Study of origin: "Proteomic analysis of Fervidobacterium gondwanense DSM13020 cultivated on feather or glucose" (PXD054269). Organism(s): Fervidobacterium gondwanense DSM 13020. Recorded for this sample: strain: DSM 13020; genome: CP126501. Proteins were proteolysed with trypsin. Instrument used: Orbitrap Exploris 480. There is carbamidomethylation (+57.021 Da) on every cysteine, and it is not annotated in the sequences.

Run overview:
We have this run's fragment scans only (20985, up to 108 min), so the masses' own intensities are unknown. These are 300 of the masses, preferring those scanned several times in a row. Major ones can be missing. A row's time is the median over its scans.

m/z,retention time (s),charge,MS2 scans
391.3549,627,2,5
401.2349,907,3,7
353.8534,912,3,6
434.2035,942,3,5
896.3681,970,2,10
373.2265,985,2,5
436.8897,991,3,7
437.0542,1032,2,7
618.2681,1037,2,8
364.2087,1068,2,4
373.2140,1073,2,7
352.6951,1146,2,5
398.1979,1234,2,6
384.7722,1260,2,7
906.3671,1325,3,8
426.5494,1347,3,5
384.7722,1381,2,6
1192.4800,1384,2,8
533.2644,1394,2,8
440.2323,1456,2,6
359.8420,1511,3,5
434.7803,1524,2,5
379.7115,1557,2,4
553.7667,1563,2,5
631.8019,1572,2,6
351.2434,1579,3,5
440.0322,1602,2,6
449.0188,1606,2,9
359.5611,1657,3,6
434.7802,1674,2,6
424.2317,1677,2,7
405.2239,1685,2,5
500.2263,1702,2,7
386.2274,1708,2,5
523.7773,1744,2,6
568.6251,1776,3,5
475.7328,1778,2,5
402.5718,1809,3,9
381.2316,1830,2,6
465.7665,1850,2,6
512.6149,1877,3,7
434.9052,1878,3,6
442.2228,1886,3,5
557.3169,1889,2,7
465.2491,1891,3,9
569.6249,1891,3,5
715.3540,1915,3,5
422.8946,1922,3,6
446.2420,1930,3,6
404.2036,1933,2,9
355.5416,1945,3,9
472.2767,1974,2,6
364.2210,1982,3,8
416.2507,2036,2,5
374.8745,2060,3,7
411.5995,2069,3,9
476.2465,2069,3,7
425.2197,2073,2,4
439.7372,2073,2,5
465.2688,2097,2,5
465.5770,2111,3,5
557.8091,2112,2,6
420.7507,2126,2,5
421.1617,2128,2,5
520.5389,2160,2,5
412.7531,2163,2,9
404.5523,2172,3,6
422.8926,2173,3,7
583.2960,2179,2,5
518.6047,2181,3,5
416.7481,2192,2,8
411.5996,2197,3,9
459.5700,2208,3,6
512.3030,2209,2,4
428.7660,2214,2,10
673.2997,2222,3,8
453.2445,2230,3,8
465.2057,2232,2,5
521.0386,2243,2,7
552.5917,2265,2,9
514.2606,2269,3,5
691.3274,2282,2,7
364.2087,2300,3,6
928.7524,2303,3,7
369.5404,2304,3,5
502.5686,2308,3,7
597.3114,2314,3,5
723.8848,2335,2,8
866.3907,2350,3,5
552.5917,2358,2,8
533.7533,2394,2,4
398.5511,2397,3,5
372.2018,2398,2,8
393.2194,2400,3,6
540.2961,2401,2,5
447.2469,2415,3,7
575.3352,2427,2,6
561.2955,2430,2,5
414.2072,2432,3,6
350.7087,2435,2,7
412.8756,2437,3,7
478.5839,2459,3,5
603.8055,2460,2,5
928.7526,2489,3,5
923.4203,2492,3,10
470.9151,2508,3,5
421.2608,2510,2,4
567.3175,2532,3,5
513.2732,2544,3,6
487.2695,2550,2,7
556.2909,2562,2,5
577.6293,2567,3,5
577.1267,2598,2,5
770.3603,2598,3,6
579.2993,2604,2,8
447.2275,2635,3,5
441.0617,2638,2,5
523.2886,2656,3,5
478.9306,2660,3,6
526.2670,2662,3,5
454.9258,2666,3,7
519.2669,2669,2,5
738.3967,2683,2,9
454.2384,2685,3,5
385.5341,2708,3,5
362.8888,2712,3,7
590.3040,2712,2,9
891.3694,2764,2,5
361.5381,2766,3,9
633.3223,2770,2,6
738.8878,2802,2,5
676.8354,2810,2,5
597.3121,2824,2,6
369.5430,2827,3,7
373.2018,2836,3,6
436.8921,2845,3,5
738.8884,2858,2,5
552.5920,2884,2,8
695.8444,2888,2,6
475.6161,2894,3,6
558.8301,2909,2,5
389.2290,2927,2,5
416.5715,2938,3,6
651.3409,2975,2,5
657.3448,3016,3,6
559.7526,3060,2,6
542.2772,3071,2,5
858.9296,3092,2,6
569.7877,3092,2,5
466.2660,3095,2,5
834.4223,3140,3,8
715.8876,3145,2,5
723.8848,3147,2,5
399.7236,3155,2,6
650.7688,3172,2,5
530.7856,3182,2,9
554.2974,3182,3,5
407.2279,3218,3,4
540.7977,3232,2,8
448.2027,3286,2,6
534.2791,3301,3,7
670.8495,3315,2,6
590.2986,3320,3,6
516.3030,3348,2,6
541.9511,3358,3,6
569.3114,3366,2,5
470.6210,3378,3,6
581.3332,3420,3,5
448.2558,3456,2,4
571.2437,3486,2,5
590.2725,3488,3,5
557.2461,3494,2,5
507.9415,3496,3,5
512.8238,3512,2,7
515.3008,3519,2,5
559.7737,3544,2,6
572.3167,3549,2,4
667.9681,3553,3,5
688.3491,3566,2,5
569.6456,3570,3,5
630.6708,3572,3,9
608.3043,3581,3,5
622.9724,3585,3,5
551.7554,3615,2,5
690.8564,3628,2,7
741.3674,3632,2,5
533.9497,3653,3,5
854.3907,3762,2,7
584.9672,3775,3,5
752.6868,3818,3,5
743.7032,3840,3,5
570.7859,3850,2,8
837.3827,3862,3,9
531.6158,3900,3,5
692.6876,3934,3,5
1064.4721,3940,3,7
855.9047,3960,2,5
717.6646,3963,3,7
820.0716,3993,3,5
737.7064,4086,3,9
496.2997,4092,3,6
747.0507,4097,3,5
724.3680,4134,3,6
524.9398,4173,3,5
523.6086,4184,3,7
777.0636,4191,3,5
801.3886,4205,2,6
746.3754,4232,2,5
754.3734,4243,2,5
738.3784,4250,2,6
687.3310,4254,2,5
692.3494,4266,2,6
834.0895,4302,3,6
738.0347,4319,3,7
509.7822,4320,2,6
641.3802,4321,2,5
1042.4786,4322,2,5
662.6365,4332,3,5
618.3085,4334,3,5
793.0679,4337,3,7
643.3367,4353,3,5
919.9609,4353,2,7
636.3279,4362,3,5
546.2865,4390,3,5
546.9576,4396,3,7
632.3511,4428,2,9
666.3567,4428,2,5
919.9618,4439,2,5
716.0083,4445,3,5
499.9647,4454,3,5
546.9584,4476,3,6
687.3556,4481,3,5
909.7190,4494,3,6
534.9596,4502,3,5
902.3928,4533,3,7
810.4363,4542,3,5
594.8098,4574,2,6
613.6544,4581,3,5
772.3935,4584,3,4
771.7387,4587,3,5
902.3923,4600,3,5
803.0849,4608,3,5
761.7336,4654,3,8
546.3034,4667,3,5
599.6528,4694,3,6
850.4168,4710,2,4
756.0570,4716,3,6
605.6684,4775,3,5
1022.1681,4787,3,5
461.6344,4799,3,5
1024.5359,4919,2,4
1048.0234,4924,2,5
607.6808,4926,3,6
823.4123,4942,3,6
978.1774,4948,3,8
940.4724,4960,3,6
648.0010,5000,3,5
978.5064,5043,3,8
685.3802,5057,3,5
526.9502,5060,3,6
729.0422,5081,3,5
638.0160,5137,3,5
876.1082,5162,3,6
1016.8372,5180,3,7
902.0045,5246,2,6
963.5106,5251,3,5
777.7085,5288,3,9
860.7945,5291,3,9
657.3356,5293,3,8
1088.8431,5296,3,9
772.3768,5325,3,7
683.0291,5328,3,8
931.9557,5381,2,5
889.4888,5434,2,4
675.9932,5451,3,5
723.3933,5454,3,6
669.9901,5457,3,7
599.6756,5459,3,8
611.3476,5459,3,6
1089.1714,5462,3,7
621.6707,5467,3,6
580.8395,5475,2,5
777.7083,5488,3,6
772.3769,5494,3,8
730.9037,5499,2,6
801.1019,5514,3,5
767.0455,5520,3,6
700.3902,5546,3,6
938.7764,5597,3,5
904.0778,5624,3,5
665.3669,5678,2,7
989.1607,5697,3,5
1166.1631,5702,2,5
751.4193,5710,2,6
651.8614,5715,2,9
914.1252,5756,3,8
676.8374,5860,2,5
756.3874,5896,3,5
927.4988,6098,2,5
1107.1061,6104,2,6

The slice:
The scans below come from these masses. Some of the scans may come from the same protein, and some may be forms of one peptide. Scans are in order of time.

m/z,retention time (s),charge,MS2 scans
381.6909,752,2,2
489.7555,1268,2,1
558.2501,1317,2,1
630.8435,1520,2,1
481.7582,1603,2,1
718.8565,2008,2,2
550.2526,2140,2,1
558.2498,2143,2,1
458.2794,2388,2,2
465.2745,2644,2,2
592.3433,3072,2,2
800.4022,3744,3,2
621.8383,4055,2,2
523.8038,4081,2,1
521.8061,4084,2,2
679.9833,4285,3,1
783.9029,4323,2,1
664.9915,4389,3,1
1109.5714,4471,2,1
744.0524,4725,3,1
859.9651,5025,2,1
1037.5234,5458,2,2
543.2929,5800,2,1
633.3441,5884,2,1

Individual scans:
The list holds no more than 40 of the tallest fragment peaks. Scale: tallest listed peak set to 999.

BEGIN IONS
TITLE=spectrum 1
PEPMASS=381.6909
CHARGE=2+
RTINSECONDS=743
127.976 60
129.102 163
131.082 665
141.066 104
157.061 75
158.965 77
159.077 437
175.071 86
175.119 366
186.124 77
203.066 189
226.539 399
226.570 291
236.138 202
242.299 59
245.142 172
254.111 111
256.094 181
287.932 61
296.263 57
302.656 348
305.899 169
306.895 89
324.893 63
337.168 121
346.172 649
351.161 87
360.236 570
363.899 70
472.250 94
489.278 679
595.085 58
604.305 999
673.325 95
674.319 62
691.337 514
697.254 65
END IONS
Candidate peptides: {"ASDEGKR": 0.99}
Protein: Aspartate--tRNA ligase (aspS, A0A1M7SV08)
Ion assignments: a2 131.082, b2-18 141.066, b2 159.077, internal SD-28 175.071, y1 175.119, internal GK 186.124, internal SD 203.066, y4-18^2 236.138, y4^2 245.142, b3-18 256.094, y5^2 302.656, y6-18^2 337.168, y6^2 346.172, y3 360.236, y4-17 472.250, y4 489.278, y5 604.305, y6-18 673.325, y6 691.337

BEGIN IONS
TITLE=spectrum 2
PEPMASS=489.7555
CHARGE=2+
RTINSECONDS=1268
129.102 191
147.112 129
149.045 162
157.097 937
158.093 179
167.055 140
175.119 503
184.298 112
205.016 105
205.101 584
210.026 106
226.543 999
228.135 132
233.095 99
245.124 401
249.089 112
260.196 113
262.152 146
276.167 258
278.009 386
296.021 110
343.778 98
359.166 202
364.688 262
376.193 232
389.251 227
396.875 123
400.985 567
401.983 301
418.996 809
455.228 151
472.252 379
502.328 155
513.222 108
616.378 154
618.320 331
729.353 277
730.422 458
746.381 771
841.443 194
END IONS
Candidate peptides: {"M[Oxidation]TNNIITR": 0.99}
Protein: Aspartate--tRNA ligase (aspS, A0A1M7SV08)
Ion assignments: y1-17 158.093, y1 175.119, b2 249.089, y2 276.167, y3 389.251, y5 616.378, y6 730.422

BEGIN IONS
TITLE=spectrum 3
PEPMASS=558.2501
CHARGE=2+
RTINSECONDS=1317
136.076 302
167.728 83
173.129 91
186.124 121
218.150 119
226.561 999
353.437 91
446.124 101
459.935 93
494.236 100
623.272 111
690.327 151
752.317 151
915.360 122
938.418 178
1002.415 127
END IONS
Candidate peptides: {"ISYEEAM[Oxidation]EK": 0.99}
Protein: Aspartate--tRNA ligase (aspS, A0A1M7SV08)
Ion assignments: imm(Y) 136.076, a2 173.129, y4 494.236, y5 623.272, y6 752.317, y8-64 938.418, y8 1002.415

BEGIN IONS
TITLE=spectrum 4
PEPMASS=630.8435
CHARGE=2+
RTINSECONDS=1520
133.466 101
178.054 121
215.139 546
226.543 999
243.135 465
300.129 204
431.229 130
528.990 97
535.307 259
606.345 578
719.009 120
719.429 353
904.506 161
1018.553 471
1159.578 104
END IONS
Candidate peptides: {"LENGQIASTTVK": 0.90}
Protein: Aspartate--tRNA ligase (aspS, A0A1M7SV08)
Ion assignments: a2 215.139, b2 243.135, internal NGQ 300.129, y5 535.307, y6 606.345, y7 719.429, y9 904.506, y10 1018.553

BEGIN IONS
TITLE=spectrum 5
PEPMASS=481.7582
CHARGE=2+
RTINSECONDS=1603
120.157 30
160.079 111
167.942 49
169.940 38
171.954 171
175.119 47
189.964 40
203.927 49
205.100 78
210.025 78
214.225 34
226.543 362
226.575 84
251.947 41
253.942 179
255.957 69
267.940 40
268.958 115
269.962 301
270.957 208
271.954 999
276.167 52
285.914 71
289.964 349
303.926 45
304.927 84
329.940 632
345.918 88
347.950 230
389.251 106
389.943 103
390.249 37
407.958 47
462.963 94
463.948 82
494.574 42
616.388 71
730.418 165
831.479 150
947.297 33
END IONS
Compared with scan 2, the neutral mass is about 15.99 Da lighter. The peaks in common include that scan's y1, y2, y3, y5 and y6.
Candidate peptides: {"MTNNIITR": 0.90}
Protein: Aspartate--tRNA ligase (aspS, A0A1M7SV08)
Ion assignments: y1 175.119, a2 205.100, y2 276.167, y3 389.251, y5 616.388, y6 730.418, y7 831.479

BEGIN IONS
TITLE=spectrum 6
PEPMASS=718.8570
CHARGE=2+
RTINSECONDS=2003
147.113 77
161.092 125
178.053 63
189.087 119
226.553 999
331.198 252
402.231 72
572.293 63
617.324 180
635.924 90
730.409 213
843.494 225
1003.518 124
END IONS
Candidate peptides: {"TSSGTCLLTNAPSK": 0.99}
Protein: Aspartate--tRNA ligase (aspS, A0A1M7SV08)
Ion assignments: y1 147.113, a2 161.092, b2 189.087, y3 331.198, y4 402.231, y11-18^2 572.293, y6 617.324, y7 730.409, y8 843.494, y9 1003.518

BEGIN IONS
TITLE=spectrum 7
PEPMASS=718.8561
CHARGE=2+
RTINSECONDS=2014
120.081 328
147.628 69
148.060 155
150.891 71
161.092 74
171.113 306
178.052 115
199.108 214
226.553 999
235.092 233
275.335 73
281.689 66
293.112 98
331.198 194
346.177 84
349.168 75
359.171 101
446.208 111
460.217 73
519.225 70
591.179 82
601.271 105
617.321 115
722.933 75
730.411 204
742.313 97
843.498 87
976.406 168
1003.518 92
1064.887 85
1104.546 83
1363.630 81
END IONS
The same precursor as scan 6 and at about the same time. Recurring here: scan 6's y3, y6, y7, y8 and y9.
Candidate peptides: {"TSSGTCLLTNAPSK": 0.90}
Protein: Aspartate--tRNA ligase (aspS, A0A1M7SV08)
Ion assignments: a2 161.092, y3 331.198, y6 617.321, y7 730.411, y8 843.498, y9 1003.518

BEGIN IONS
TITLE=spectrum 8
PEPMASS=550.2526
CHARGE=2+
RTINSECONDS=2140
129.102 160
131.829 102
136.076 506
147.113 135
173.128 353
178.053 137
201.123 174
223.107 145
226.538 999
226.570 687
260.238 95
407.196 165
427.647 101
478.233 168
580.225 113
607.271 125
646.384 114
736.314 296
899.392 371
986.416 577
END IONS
Compared with scan 3, this peptide measures about 15.99 Da lighter. Shifted by that mass: scan 3's y4 to 478.233, y5 to 607.271, y6 to 736.314, y8 to 986.416.
Candidate peptides: {"ISYEEAMEK": 0.99}
Protein: Aspartate--tRNA ligase (aspS, A0A1M7SV08)
Ion assignments: y1-18 129.102, imm(Y) 136.076, y1 147.113, a2 173.128, b2 201.123, y3 407.196, y4 478.233, y5 607.271, y6 736.314, y7 899.392, y8 986.416

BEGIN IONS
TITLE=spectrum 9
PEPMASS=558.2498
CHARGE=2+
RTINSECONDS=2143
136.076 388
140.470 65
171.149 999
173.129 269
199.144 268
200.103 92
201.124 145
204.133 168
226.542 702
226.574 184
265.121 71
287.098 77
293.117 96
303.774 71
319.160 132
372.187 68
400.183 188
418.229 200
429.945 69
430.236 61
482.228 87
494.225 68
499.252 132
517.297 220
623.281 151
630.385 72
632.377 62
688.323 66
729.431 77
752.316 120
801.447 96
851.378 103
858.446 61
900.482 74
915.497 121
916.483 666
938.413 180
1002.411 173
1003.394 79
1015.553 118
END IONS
The same precursor as scan 3, but 14 min later. Recurring here: that scan's y4, y6 and y8.
Candidate peptides: {"ISYEEAM[Oxidation]EK": 0.99}
Protein: Aspartate--tRNA ligase (aspS, A0A1M7SV08)
Ion assignments: imm(Y) 136.076, a2 173.129, b2 201.124, y4 494.225, y6 752.316, y7-64 851.378, y8-64 938.413, y8 1002.411

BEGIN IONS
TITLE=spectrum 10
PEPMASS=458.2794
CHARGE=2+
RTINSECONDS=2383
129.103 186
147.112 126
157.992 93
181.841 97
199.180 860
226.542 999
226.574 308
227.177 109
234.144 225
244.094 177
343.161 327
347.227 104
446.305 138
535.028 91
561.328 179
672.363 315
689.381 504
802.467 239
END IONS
Candidate peptides: {"IIQDVLSK": 0.99}
Protein: Aspartate--tRNA ligase (aspS, A0A1M7SV08)
Ion assignments: y1-18 129.103, y1 147.112, a2 199.180, b2 227.177, y2 234.144, internal QD 244.094, internal QDV 343.161, y3 347.227, y4 446.305, y5 561.328, y6-17 672.363, y6 689.381, y7 802.467

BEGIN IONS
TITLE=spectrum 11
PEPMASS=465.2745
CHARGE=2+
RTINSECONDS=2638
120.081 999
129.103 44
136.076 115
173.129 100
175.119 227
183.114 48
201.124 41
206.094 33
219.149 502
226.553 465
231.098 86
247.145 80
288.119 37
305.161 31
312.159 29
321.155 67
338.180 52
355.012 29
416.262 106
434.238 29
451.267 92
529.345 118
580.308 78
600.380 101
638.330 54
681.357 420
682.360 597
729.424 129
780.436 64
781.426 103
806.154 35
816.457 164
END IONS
Candidate peptides: {"LSEALGALR": 0.99}
Protein: Aspartate--tRNA ligase (aspS, A0A1M7SV08)
Ion assignments: a2 173.129, y1 175.119, b2-18 183.114, b2 201.124, internal SEA 288.119, b3-18 312.159, y4 416.262, y5 529.345, y6 600.380, y7 729.424, y8 816.457

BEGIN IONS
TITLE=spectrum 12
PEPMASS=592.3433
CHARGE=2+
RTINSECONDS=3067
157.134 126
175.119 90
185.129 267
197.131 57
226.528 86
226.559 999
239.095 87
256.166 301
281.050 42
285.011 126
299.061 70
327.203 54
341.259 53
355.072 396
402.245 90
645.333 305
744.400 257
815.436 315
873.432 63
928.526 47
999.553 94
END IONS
Candidate peptides: {"LAAIAVGADNIR": 0.99}
Protein: Aspartate--tRNA ligase (aspS, A0A1M7SV08)
Ion assignments: a2 157.134, y1 175.119, b2 185.129, b3 256.166, internal AAIA 327.203, y3 402.245, y6 645.333, y7 744.400, y8 815.436, y9 928.526, y10 999.553

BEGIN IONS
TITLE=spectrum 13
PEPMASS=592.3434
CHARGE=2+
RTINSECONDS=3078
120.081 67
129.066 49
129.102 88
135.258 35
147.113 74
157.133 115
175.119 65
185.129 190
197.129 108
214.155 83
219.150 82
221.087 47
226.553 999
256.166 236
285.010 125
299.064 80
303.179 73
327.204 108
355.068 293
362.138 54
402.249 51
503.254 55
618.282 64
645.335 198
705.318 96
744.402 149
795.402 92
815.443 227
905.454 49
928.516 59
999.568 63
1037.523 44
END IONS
Same precursor as scan 12 and at about the same time. The peaks in common include scan 12's b3, y1, y3, y6, y7, y8, y9 and y10.
Candidate peptides: {"LAAIAVGADNIR": 0.99}
Protein: Aspartate--tRNA ligase (aspS, A0A1M7SV08)
Ion assignments: a2 157.133, y1 175.119, b2 185.129, b3 256.166, internal AAIA 327.204, y3 402.249, y6 645.335, y7 744.402, y8 815.443, y9 928.516, y10 999.568

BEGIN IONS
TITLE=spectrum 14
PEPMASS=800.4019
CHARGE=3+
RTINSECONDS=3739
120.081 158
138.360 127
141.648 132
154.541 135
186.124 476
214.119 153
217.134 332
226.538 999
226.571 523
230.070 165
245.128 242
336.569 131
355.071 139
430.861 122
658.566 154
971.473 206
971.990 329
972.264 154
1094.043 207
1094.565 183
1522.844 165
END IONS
Candidate peptides: no reliable match

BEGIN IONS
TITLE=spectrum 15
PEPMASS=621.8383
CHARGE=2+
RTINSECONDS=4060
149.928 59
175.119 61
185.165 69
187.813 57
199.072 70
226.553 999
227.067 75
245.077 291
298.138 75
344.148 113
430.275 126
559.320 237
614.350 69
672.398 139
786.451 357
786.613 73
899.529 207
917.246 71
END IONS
Candidate peptides: {"EDVINIEGVVR": 0.99}
Protein: Aspartate--tRNA ligase (aspS, A0A1M7SV08)
Ion assignments: y1 175.119, b2-18 227.067, b2 245.077, b3 344.148, y4 430.275, y5 559.320, y6 672.398, y7 786.451, y8 899.529

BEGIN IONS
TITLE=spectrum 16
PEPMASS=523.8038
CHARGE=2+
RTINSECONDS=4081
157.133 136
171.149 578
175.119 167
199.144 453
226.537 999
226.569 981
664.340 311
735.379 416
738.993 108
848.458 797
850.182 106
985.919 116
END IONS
Candidate peptides: {"VVLAGW[Trp->Kynurenin]IER": 0.85}
Protein: Aspartate--tRNA ligase (aspS, A0A1M7SV08)
Ion assignments: a2 171.149, y1 175.119, b2 199.144, y5 664.340, y6 735.379, y7 848.458

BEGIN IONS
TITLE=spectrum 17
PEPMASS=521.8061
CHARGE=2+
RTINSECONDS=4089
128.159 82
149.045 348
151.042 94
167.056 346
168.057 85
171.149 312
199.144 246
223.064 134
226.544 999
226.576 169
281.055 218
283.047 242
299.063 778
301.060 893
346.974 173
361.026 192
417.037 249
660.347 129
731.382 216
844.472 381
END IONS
Relative to scan 16, the neutral mass is about 4.00 Da lighter. Shared peaks include that scan's b2. Moved by the same mass: that scan's y5 to 660.347, y6 to 731.382, y7 to 844.472.
Candidate peptides: {"VVLAGWIER": 0.90}
Protein: Aspartate--tRNA ligase (aspS, A0A1M7SV08)
Ion assignments: a2 171.149, b2 199.144, y5 660.347, y6 731.382, y7 844.472

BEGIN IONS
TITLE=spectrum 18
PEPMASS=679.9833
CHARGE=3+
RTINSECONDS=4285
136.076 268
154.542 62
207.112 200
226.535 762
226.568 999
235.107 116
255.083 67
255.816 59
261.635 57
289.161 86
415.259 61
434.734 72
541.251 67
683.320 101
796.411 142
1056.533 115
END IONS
Candidate peptides: {"AYSMEEGDVFILAAHDNR": 0.90}
Protein: Aspartate--tRNA ligase (aspS, A0A1M7SV08)
Ion assignments: imm(Y) 136.076, a2 207.112, b2 235.107, y2 289.161, y4 541.251, y6 683.320, y7 796.411

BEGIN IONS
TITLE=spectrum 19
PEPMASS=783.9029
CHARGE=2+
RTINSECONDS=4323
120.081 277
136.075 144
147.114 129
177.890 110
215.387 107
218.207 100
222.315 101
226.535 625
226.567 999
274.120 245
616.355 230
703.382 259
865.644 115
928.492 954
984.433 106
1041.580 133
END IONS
Candidate peptides: {"GSFYALPQSPQLMK": 0.90}
Protein: Aspartate--tRNA ligase (aspS, A0A1M7SV08)
Ion assignments: imm(F) 120.081, imm(Y) 136.075, y1 147.114, b3-18 274.120, y5 616.355, y6 703.382, y8 928.492, y9 1041.580

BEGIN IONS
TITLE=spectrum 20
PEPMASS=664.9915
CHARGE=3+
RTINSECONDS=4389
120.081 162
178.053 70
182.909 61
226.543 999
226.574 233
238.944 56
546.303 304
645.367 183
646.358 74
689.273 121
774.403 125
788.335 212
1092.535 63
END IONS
Candidate peptides: {"AHAYDMVINGFEVGGGSIR": 0.90}
Protein: Aspartate--tRNA ligase (aspS, A0A1M7SV08)
Ion assignments: imm(F) 120.081, y6 546.303, y7 645.367, b6 689.273, y8 774.403, b7 788.335, y11 1092.535

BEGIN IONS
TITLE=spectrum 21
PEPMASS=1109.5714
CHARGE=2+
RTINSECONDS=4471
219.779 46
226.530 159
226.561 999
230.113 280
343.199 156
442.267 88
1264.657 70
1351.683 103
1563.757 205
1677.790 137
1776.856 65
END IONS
Candidate peptides: {"TQIVVNPDSPAYETVTQLSR": 0.90}
Protein: Aspartate--tRNA ligase (aspS, A0A1M7SV08)
Ion assignments: b2 230.113, b3 343.199, b4 442.267, y11 1264.657, y12 1351.683, y14 1563.757, y15 1677.790, y16 1776.856

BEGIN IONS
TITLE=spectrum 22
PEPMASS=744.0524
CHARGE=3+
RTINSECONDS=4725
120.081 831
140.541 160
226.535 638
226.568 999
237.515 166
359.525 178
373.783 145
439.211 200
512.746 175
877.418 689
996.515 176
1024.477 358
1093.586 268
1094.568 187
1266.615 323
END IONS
Candidate peptides: {"RYLSENNFLEIETPYLTK": 0.60}
Protein: Aspartate--tRNA ligase (aspS, A0A1M7SV08), if the peptide is right
Ion assignments: imm(F) 120.081, b7^2 439.211, b8^2 512.746, b7 877.418, b8 1024.477, y9 1093.586, b10 1266.615

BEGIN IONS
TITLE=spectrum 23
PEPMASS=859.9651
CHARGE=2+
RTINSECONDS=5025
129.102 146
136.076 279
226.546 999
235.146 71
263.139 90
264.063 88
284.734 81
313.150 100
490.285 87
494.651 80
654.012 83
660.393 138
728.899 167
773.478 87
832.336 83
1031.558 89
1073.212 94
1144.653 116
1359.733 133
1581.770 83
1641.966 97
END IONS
Candidate peptides: {"VYPSQLEELGITLKE": 0.99}
Protein: Aspartate--tRNA ligase (aspS, A0A1M7SV08)
Ion assignments: imm(Y) 136.076, a2 235.146, b2 263.139, internal PSQ 313.150, y4 490.285, y6 660.393, y13^2 728.899, y7 773.478, y9 1031.558, y10 1144.653, y12 1359.733

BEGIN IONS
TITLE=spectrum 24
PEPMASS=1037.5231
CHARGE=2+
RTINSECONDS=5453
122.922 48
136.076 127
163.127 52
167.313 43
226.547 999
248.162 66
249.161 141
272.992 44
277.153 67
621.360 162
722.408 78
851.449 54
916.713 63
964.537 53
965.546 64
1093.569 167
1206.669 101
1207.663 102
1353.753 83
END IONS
Candidate peptides: {"YLSENNFLEIETPYLTK": 0.99}
Protein: Aspartate--tRNA ligase (aspS, A0A1M7SV08)
Ion assignments: imm(Y) 136.076, y2 248.162, a2 249.161, b2 277.153, y5 621.360, y6 722.408, y7 851.449, y8 964.537, y8 iso1 965.546, y9 1093.569, y10 1206.669, y10 iso1 1207.663, y11 1353.753

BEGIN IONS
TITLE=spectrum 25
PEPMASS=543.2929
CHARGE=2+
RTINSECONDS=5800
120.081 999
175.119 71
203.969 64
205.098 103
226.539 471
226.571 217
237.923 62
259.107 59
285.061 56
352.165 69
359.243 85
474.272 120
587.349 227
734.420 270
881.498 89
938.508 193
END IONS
Candidate peptides: {"FGFFLDALR": 0.99}
Protein: Aspartate--tRNA ligase (aspS, A0A1M7SV08)
Ion assignments: imm(F) 120.081, y1 175.119, b2 205.098, b3 352.165, y3 359.243, y4 474.272, y5 587.349, y6 734.420, y7 881.498, y8 938.508

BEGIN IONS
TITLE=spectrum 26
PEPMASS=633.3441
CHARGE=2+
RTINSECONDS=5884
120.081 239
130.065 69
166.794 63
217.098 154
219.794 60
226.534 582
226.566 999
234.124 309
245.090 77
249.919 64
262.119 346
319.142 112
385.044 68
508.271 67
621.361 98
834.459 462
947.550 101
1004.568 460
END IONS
Candidate peptides: {"NFGLGGVLWFR": 0.99}
Protein: Aspartate--tRNA ligase (aspS, A0A1M7SV08)
Ion assignments: imm(F) 120.081, a2 234.124, b2-17 245.090, b2 262.119, b3 319.142, y3 508.271, y4 621.361, y7 834.459, y8 947.550, y9 1004.568

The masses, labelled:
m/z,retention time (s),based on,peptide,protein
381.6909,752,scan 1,ASDEGKR,aspS
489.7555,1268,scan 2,M[Oxidation]TNNIITR,aspS
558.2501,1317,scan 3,ISYEEAM[Oxidation]EK,aspS
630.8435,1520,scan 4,LENGQIASTTVK,aspS
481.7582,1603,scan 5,MTNNIITR,aspS
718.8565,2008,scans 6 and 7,TSSGTCLLTNAPSK,aspS
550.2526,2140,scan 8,ISYEEAMEK,aspS
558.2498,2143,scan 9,ISYEEAM[Oxidation]EK,aspS
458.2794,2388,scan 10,IIQDVLSK,aspS
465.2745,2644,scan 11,LSEALGALR,aspS
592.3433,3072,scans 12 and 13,LAAIAVGADNIR,aspS
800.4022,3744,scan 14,unassigned,-
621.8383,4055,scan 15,EDVINIEGVVR,aspS
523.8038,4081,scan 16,VVLAGW[Trp->Kynurenin]IER,aspS
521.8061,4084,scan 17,VVLAGWIER,aspS
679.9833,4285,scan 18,AYSMEEGDVFILAAHDNR,aspS
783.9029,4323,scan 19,GSFYALPQSPQLMK,aspS
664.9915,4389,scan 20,AHAYDMVINGFEVGGGSIR,aspS
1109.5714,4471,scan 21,TQIVVNPDSPAYETVTQLSR,aspS
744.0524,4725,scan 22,RYLSENNFLEIETPYLTK (uncertain),"aspS, if the peptide is right"
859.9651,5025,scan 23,VYPSQLEELGITLKE,aspS
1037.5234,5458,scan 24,YLSENNFLEIETPYLTK,aspS
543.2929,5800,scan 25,FGFFLDALR,aspS
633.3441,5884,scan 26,NFGLGGVLWFR,aspS

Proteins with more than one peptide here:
- Scans 1, 2, 3, 4, 5, 6, 7, 8, 9, 10, 11, 12, 13, 15, 16, 17, 18, 19, 20, 21, 23, 24, 25 and 26: 18 peptides of Aspartate--tRNA ligase (aspS, A0A1M7SV08). These scans cover residues 12-27, 46-76, 133-140, 150-166, 184-197, 269-277, 305-312, 339-361, 373-390, 393-401, 460-478, 503-511, 527-538 and 546-574 of its 574 residues. Scan 22 may belong here too.